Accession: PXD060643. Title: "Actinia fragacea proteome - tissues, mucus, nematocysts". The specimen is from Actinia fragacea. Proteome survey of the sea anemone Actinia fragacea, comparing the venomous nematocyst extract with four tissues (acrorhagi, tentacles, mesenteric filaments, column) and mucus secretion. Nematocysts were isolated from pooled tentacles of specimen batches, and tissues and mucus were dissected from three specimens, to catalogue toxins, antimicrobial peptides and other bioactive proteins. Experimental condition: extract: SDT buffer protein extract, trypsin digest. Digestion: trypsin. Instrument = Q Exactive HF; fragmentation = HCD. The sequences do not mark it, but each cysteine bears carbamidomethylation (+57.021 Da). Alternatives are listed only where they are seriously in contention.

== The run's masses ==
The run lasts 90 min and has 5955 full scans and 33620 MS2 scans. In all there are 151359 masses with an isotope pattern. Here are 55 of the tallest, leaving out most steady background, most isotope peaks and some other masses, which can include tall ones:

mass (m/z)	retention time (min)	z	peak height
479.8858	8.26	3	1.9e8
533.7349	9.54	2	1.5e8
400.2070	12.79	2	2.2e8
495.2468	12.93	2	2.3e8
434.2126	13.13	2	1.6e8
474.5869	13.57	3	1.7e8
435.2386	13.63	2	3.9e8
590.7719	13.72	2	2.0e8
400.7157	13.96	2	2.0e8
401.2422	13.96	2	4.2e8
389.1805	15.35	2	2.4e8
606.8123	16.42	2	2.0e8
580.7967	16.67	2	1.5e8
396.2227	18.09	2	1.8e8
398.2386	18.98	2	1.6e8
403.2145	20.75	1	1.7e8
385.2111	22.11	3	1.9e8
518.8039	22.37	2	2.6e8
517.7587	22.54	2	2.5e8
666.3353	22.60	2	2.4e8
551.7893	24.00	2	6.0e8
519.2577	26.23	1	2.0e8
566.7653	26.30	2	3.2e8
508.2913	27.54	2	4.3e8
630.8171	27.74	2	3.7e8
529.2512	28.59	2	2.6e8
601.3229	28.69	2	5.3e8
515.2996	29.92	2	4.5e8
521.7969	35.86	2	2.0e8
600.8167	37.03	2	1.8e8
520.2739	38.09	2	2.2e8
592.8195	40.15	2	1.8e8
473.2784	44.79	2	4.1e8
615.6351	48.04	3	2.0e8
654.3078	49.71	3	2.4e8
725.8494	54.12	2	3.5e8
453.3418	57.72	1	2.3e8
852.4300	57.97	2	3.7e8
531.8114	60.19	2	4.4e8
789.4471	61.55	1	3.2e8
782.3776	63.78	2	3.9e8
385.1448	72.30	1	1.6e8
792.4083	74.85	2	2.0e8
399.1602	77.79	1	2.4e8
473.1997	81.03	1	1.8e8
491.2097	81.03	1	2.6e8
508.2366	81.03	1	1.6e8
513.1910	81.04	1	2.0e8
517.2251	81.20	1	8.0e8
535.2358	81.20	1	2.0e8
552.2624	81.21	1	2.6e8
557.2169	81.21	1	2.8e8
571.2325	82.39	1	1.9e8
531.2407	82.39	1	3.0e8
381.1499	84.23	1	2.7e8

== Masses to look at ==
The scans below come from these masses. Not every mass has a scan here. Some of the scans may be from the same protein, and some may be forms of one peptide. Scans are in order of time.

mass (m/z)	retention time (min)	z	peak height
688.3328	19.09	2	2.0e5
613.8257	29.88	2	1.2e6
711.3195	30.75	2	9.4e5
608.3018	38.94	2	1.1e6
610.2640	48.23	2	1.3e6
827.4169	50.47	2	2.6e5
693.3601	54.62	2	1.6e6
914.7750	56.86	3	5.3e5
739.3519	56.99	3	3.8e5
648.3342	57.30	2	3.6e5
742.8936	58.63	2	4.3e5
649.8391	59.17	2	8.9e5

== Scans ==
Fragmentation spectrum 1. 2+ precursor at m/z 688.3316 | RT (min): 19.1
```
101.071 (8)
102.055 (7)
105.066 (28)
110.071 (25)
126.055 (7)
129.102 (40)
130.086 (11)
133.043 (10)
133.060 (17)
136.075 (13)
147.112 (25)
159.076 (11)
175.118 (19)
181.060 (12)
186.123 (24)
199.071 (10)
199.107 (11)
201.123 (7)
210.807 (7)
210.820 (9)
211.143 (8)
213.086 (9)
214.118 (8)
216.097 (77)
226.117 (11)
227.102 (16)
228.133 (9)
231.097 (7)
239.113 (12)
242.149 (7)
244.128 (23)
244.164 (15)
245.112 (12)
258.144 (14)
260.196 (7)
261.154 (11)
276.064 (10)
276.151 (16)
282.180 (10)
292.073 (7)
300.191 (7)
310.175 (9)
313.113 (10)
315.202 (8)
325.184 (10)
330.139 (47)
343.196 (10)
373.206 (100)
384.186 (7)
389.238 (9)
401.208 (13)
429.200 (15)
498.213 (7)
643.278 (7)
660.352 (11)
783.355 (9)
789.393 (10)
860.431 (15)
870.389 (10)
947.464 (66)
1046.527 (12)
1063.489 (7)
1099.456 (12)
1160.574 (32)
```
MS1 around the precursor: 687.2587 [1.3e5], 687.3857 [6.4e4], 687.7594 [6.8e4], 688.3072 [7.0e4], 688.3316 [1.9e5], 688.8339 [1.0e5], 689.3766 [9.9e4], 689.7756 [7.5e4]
Match: SQNVSAESSIPEK
Match confidence: high
Could also be: nothing close
Peaks accounted for:
147.112 → y1
276.151 → y2
373.206 → y3
660.352 → y6
789.393 → y7
860.431 → y8
947.464 → y9
1046.527 → y10
1160.574 → y11
216.097 → b2
330.139 → b3
129.102 → y1-H2O
130.086 → y1-NH3
258.144 → y2-H2O
199.071 → b2-NH3
313.113 → b3-NH3
159.076 → int. SA
186.123 → int. NV-CO
199.107 → int. PE-CO
201.123 → int. SI
211.143 → int. IP
214.118 → int. NV
227.102 → int. PE
101.071 → imm. Q
102.055 → imm. E

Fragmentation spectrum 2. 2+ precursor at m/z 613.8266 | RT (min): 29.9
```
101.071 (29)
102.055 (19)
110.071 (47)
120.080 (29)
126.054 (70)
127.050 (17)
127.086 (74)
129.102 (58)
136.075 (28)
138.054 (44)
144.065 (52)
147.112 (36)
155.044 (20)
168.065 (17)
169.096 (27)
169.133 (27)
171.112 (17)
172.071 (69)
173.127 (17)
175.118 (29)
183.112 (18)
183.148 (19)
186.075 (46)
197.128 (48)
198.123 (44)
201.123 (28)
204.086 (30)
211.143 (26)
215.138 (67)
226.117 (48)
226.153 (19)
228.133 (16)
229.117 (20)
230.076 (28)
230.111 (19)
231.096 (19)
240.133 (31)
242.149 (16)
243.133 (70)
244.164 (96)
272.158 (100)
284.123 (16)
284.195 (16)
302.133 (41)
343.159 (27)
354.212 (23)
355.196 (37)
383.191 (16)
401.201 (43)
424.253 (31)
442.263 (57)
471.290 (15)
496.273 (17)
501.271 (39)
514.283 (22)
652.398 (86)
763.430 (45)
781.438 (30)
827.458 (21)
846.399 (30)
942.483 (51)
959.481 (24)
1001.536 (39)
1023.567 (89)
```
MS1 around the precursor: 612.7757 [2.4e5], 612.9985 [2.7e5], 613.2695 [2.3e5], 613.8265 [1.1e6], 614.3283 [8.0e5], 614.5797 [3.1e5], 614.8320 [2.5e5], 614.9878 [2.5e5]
Match: GNIDDLQVQPK
Match confidence: high
Could also be: nothing close
Peaks accounted for:
147.112 → y1
244.164 → y2
471.290 → y4
827.458 → y7
942.483 → y8
172.071 → b2
129.102 → y1-H2O
226.153 → y2-H2O
354.212 → y3-H2O
355.196 → y3-NH3
155.044 → b2-NH3
101.071 → imm. Q

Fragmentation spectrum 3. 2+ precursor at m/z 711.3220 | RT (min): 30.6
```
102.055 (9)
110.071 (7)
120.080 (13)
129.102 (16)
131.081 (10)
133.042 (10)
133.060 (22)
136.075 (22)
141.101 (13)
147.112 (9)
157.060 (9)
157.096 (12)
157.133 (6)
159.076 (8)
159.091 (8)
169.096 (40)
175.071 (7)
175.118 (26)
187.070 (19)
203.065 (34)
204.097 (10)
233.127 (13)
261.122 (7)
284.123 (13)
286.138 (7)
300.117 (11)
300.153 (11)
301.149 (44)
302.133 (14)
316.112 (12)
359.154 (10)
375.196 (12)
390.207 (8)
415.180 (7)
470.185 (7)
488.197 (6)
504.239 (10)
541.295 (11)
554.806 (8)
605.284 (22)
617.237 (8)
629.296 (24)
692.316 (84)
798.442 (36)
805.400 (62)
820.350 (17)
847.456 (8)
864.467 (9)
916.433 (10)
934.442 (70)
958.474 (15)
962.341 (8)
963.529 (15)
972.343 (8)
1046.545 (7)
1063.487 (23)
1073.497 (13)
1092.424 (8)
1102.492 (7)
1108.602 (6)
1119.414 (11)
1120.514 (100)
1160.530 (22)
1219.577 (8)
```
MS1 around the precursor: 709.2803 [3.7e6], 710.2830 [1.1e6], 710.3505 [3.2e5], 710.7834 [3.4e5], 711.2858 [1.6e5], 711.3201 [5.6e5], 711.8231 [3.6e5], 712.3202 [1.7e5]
Match: SDVGEELSTEAER
Match confidence: very high
Could also be: nothing close
Peaks accounted for:
175.118 → y1
375.196 → y3
504.239 → y4
605.284 → y5
692.316 → y6
805.400 → y7
934.442 → y8
1063.487 → y9
1120.514 → y10
1219.577 → y11
203.065 → b2
302.133 → b3
359.154 → b4
488.197 → b5
617.237 → b6
916.433 → y8-H2O
1102.492 → y10-H2O
284.123 → b3-H2O
470.185 → b5-H2O
175.071 → a2
129.102 → int. VG-CO
157.096 → int. VG
159.076 → int. GE-CO
187.070 → int. GE
286.138 → int. VGE
316.112 → int. GEE
415.180 → int. VGEE
102.055 → imm. E

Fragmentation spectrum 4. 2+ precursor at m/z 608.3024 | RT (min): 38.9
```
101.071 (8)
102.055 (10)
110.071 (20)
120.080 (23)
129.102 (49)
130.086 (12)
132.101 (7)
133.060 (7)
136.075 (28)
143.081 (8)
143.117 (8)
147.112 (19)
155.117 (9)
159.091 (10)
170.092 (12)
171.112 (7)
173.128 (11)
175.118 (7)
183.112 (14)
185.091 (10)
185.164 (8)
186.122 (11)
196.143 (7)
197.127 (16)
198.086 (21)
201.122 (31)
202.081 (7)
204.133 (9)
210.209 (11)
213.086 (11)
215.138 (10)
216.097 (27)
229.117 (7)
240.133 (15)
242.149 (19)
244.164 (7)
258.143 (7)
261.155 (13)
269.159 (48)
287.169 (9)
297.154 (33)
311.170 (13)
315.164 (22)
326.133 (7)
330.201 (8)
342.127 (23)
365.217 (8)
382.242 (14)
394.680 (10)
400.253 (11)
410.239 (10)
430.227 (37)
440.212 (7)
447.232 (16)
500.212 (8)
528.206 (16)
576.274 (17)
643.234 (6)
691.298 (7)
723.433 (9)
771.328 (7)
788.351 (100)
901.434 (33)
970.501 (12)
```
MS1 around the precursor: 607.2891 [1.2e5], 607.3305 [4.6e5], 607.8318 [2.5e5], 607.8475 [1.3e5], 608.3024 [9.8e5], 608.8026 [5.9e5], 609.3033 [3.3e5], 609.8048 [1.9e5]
Match: GGTVLPDEWNK
Match confidence: very high
Could also be: nothing close
Peaks accounted for:
147.112 → y1
261.155 → y2
447.232 → y3
576.274 → y4
691.298 → y5
788.351 → y6
394.680 → y6++
901.434 → y7
216.097 → b3
315.164 → b4
129.102 → y1-H2O
130.086 → y1-NH3
771.328 → y6-NH3
198.086 → b3-H2O
297.154 → b4-H2O
410.239 → b5-H2O
287.169 → a4
240.133 → int. GTV-H2O
258.143 → int. GTV
342.127 → int. PDE
528.206 → int. PDEW
102.055 → imm. E
159.091 → imm. W

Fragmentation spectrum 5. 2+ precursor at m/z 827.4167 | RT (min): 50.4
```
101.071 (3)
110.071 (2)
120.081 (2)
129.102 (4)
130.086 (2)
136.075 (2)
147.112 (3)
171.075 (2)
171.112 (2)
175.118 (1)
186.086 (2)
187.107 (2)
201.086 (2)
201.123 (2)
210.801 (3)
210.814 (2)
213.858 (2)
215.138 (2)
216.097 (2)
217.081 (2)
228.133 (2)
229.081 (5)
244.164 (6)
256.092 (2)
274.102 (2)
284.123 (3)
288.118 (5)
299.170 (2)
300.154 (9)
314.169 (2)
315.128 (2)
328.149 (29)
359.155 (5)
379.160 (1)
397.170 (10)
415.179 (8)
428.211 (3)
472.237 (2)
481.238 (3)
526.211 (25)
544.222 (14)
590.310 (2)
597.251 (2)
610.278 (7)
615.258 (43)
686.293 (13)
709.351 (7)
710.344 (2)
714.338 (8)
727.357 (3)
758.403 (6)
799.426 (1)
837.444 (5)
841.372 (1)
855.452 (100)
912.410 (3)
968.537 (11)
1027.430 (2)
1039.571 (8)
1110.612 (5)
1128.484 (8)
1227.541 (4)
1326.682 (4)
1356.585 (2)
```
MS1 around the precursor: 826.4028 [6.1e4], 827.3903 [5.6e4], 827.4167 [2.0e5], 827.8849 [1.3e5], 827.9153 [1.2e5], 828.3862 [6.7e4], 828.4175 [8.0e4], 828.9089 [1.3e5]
Match: [+42.0106]-ADVSEAALPPASQEVK
Match confidence: very high
Could also be: nothing close
Peaks accounted for:
147.112 → y1
590.310 → y5
758.403 → y7
855.452 → y8
968.537 → y9
1039.571 → y10
1110.612 → y11
1326.682 → y13
229.081 → b2
328.149 → b3
415.179 → b4
544.222 → b5
615.258 → b6
686.293 → b7
129.102 → y1-H2O
130.086 → y1-NH3
837.444 → y8-H2O
397.170 → b4-H2O
526.211 → b5-H2O
597.251 → b6-H2O
201.086 → a2
300.154 → a3
187.107 → int. VS
216.097 → int. SQ
217.081 → int. SE
288.118 → int. SEA
359.155 → int. SEAA
481.238 → int. PPASQ
610.278 → int. PPASQE
101.071 → imm. Q
Likely interfering peptide: IGQEVTDAMTEDAFK, charge 2, m/z 827.88; its peaks: b2 171.112, b3 299.170, b4 428.211, y7 841.372, y8 912.410, y9 1027.430, y10 1128.484, y11 1227.541, y12 1356.585

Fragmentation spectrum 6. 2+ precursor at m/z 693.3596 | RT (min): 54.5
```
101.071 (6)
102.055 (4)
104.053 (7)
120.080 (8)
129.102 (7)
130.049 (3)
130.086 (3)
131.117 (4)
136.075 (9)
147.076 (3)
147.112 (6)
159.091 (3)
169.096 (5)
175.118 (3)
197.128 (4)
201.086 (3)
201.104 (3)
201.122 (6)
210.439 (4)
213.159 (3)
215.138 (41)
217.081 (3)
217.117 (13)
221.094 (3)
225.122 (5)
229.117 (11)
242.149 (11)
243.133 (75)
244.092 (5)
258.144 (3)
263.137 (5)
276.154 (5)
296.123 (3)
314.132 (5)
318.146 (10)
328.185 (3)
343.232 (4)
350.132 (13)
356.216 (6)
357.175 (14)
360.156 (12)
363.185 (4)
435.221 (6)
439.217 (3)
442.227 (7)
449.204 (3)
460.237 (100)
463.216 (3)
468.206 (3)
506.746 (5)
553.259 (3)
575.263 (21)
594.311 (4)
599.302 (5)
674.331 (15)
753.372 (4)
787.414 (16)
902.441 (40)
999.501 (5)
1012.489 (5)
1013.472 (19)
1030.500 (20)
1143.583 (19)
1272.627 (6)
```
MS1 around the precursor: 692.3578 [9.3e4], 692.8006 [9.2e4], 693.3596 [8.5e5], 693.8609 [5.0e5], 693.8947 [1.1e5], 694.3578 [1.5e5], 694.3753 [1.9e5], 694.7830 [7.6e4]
Match: IEIQDLVDPSEK
Match confidence: very high
Could also be: nothing close
Peaks accounted for:
147.112 → y1
276.154 → y2
363.185 → y3
460.237 → y4
575.263 → y5
674.331 → y6
787.414 → y7
902.441 → y8
1030.500 → y9
1143.583 → y10
1272.627 → y11
243.133 → b2
356.216 → b3
599.302 → b5
129.102 → y1-H2O
130.086 → y1-NH3
258.144 → y2-H2O
442.227 → y4-H2O
1012.489 → y9-H2O
1013.472 → y9-NH3
506.746 → y9-H2O++
225.122 → b2-H2O
215.138 → a2
201.122 → int. DL-CO
213.159 → int. LV
217.081 → int. SE
229.117 → int. DL
242.149 → int. IQ
244.092 → int. QD
296.123 → int. PSE-H2O
314.132 → int. PSE
328.185 → int. DLV
357.175 → int. IQD
101.071 → imm. Q
102.055 → imm. E

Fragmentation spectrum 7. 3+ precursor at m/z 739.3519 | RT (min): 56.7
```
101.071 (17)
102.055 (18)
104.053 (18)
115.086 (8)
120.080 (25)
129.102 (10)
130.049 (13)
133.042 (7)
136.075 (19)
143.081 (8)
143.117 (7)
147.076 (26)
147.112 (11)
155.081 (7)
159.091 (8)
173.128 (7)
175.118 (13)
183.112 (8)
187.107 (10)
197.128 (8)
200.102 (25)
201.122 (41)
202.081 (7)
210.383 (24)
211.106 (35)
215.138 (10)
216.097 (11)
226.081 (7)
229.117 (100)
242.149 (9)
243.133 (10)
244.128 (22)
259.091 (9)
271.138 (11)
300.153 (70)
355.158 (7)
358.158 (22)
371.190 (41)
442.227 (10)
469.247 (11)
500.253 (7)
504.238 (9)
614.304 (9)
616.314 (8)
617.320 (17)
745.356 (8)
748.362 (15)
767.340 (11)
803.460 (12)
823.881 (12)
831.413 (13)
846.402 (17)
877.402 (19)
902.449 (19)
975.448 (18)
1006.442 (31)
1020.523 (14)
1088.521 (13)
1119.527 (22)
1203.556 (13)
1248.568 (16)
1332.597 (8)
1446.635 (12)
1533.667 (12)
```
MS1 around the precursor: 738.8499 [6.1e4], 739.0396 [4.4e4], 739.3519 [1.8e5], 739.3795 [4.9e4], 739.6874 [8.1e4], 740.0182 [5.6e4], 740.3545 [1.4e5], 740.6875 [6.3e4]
Match: [+42.0106]-SVAAAQLSNEDLETEFHNAK
Match confidence: very high
Could also be: nothing close
Peaks accounted for:
147.112 → y1
469.247 → y4
616.314 → y5
745.356 → y6
846.402 → y7
975.448 → y8
1088.521 → y9
1203.556 → y10
1332.597 → y11
1446.635 → y12
1533.667 → y13
767.340 → y13++
823.881 → y14++
130.049 → b1
229.117 → b2
300.153 → b3
371.190 → b4
442.227 → b5
129.102 → y1-H2O
211.106 → b2-H2O
102.055 → a1
201.122 → a2
115.086 → int. AA-CO
143.081 → int. AA
200.102 → int. AQ
202.081 → int. SN
215.138 → int. LE-CO
242.149 → int. QL
243.133 → int. LE
271.138 → int. AAQ
358.158 → int. EDL
101.071 → imm. Q
120.080 → imm. F

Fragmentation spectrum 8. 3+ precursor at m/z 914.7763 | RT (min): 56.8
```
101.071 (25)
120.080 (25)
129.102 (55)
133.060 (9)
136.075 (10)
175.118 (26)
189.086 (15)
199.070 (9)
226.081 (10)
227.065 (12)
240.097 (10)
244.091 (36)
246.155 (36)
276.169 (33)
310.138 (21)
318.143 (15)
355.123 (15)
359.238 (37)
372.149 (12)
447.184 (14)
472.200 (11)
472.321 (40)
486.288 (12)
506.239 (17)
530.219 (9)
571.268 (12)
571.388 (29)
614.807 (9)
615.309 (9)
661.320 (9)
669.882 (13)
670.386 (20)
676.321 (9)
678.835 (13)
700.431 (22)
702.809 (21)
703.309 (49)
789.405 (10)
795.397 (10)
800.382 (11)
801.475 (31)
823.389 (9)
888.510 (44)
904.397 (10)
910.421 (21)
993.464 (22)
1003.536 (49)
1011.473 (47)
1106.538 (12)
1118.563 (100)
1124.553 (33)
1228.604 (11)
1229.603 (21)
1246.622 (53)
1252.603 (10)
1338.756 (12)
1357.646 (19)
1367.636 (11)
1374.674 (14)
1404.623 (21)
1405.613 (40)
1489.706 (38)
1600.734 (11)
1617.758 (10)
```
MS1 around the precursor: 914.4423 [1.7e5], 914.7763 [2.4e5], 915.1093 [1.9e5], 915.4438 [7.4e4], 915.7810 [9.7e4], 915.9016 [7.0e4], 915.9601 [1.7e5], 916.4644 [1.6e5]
Match: STFKPSFDTIQDQQDDSTEVLLAR via the M+1 peak
Match confidence: very high
Could also be: nothing close
Peaks accounted for:
175.118 → y1
246.155 → y2
359.238 → y3
472.321 → y4
571.388 → y5
700.431 → y6
801.475 → y7
888.510 → y8
1003.536 → y9
1118.563 → y10
1246.622 → y11
1374.674 → y12
1489.706 → y13
1617.758 → y14
189.086 → b2
795.397 → b7
910.421 → b8
1011.473 → b9
506.239 → b9++
1124.553 → b10
1252.603 → b11
1367.636 → b12
1228.604 → y11-H2O
1229.603 → y11-NH3
614.807 → y11-H2O++
1357.646 → y12-NH3
678.835 → y12-H2O++
1600.734 → y14-NH3
800.382 → y14-H2O++
318.143 → b3-H2O
993.464 → b9-H2O
1106.538 → b10-H2O
244.091 → int. QD
276.169 → int. FK
372.149 → int. QDQ
447.184 → int. PSFD
661.320 → int. PSFDTI
101.071 → imm. Q
120.080 → imm. F
615.309 → y11-H2O++ isotope

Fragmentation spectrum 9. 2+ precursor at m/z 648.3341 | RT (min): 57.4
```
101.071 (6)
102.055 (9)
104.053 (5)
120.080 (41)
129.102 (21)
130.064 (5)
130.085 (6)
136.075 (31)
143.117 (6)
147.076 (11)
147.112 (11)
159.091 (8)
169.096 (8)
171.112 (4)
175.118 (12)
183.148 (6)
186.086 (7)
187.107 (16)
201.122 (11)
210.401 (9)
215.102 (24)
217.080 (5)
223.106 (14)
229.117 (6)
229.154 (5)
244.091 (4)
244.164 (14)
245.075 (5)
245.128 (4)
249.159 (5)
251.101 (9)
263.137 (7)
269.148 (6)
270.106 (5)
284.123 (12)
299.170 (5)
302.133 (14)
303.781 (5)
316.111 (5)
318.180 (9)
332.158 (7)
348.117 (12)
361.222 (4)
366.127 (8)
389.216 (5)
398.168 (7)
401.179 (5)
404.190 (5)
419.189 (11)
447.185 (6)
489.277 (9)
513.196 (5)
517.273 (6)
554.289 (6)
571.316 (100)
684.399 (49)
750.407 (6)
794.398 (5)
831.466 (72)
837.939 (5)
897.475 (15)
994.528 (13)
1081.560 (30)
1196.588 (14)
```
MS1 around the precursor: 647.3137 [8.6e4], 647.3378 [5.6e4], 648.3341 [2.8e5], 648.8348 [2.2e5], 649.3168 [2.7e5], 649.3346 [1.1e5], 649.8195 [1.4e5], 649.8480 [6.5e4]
Match: VDSYFLPLGER
Match confidence: very high
Could also be: nothing close
Peaks accounted for:
175.118 → y1
571.316 → y5
684.399 → y6
831.466 → y7
994.528 → y8
1081.560 → y9
1196.588 → y10
215.102 → b2
302.133 → b3
554.289 → y5-NH3
284.123 → b3-H2O
447.185 → b4-H2O
187.107 → a2
143.117 → int. LG-CO
171.112 → int. LG
223.106 → int. SY-CO
251.101 → int. SY
348.117 → int. DSY-H2O
366.127 → int. DSY
398.168 → int. SYF
513.196 → int. DSYF
102.055 → imm. E
120.080 → imm. F
136.075 → imm. Y

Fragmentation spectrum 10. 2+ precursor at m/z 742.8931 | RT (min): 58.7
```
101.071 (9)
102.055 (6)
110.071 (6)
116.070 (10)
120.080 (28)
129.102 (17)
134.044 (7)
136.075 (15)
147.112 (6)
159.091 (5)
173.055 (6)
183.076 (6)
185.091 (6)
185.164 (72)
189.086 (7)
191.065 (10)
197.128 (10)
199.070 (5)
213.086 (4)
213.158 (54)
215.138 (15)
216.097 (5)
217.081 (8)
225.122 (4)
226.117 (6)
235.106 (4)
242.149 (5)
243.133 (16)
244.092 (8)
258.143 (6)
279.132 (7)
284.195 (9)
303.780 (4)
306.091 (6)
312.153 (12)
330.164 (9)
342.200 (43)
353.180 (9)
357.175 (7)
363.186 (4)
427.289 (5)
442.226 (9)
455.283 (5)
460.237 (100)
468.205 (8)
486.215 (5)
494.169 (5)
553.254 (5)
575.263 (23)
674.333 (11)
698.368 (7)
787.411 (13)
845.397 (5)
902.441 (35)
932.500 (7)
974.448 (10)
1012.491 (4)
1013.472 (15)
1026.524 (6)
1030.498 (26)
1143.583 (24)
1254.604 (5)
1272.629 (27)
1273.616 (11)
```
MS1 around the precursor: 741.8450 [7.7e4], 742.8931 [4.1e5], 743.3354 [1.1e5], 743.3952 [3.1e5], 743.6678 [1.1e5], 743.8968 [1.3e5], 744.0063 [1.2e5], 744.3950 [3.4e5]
Compared with scan 6, the neutral mass is about 99.07 Da heavier. The peaks in common include that scan's y4, y5, y6, y7, y8, y9, y10 and y11. Shifted by that mass: that scan's b2 to 342.200 (b3 here), b3 to 455.283 (b4 here), b5 to 698.368 (b6 here).
Match: VIEIQDLVDPSEK
Match confidence: very high
Could also be: nothing close
Peaks accounted for:
147.112 → y1
363.186 → y3
460.237 → y4
575.263 → y5
674.333 → y6
787.411 → y7
902.441 → y8
1030.498 → y9
1143.583 → y10
1272.629 → y11
213.158 → b2
342.200 → b3
455.283 → b4
698.368 → b6
129.102 → y1-H2O
258.143 → y2-H2O
442.226 → y4-H2O
1012.491 → y9-H2O
1013.472 → y9-NH3
1254.604 → y11-H2O
185.164 → a2
427.289 → a4
185.091 → int. PS
189.086 → int. SE-CO
199.070 → int. SE-H2O
213.086 → int. DP
215.138 → int. IE-CO
216.097 → int. QD-CO
217.081 → int. SE
225.122 → int. IE-H2O
242.149 → int. IQ
243.133 → int. IE
244.092 → int. QD
312.153 → int. VDP
357.175 → int. IQD
486.215 → int. EIQD
101.071 → imm. Q
102.055 → imm. E

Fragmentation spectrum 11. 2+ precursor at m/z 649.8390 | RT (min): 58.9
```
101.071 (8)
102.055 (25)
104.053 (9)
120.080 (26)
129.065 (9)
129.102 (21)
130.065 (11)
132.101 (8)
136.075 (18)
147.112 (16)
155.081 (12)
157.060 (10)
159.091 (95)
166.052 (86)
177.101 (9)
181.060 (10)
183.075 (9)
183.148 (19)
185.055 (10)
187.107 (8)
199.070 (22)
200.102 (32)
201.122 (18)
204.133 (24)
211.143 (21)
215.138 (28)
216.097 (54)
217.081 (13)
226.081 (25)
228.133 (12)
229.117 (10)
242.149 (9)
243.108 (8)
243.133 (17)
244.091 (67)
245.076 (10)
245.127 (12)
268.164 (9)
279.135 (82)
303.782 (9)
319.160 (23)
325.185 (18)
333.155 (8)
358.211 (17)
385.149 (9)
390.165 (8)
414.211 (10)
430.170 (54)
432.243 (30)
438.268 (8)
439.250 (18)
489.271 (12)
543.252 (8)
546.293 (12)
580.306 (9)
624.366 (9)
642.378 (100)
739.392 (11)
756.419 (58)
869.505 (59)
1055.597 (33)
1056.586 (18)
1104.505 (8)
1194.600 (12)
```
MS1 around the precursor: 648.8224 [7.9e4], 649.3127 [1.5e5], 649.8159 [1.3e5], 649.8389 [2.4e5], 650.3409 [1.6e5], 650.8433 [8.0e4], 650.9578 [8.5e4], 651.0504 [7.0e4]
Match: NEWLNPLLDGK
Match confidence: very high
Could also be: nothing close
Peaks accounted for:
147.112 → y1
204.133 → y2
319.160 → y3
432.243 → y4
642.378 → y6
756.419 → y7
869.505 → y8
244.091 → b2
430.170 → b3
543.252 → b4
129.102 → y1-H2O
187.107 → y2-NH3
624.366 → y6-H2O
739.392 → y7-NH3
226.081 → b2-H2O
216.097 → a2
183.148 → int. PL-CO
201.122 → int. LD-CO
211.143 → int. PL
228.133 → int. LN
229.117 → int. LD
325.185 → int. LNP
414.211 → int. WLN
438.268 → int. LNPL
439.250 → int. PLLD
102.055 → imm. E
159.091 → imm. W

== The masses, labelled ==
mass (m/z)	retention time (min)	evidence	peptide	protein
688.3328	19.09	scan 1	SQNVSAESSIPEK	Uncharacterized protein LOC116307925 (A0A6P8J2B8)
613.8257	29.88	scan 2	GNIDDLQVQPK	Uncharacterized protein LOC116307925 (A0A6P8J2B8)
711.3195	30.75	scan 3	SDVGEELSTEAER	Hypoxia up-regulated protein 1 (A0A6P8H4W9)
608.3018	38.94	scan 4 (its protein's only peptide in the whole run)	GGTVLPDEWNK	Universal stress protein A-like protein (A0A6P8ITR2) (rests on one peptide)
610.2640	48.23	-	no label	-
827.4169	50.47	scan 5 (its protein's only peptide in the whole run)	[+42.0106]-ADVSEAALPPASQEVK	Serine/threonine-protein phosphatase 2A activator (A0A6P8HQU3) (rests on one peptide)
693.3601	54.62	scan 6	IEIQDLVDPSEK	Hypoxia up-regulated protein 1 (A0A6P8H4W9)
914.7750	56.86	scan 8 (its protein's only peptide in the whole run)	STFKPSFDTIQDQQDDSTEVLLAR via the M+1 peak	Radial spoke head protein 4 homolog A-like (A0A6P8IN16) (rests on one peptide)
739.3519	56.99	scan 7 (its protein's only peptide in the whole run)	[+42.0106]-SVAAAQLSNEDLETEFHNAK	Radial spoke head protein 4 homolog A-like (A0A6P8IN16) (rests on one peptide)
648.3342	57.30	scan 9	VDSYFLPLGER	3-hydroxyisobutyryl-CoA hydrolase, mitochondrial (A0A6P8HL99)
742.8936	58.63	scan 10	VIEIQDLVDPSEK	Hypoxia up-regulated protein 1 (A0A6P8H4W9)
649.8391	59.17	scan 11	NEWLNPLLDGK	Acyl-CoA dehydrogenase family member 10-like (A0A6P8HTJ2)

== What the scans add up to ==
- Scans 1 and 2: 2 peptides of Uncharacterized protein LOC116307925 (LOC116307925, A0A6P8J2B8, Actinia tenebrosa). These scans cover residues 559-569 and 1103-1115 of its 1658 residues.
- Scans 3, 6 and 10: 3 peptides of Hypoxia up-regulated protein 1 (LOC116287920, A0A6P8H4W9, Actinia tenebrosa). These scans cover residues 512-524 and 566-578 of its 850 residues.
- Scans 7 and 8: 2 peptides of Radial spoke head protein 4 homolog A-like (LOC116302714, A0A6P8IN16, Actinia tenebrosa). These scans cover residues 2-21 and 68-91 of its 536 residues.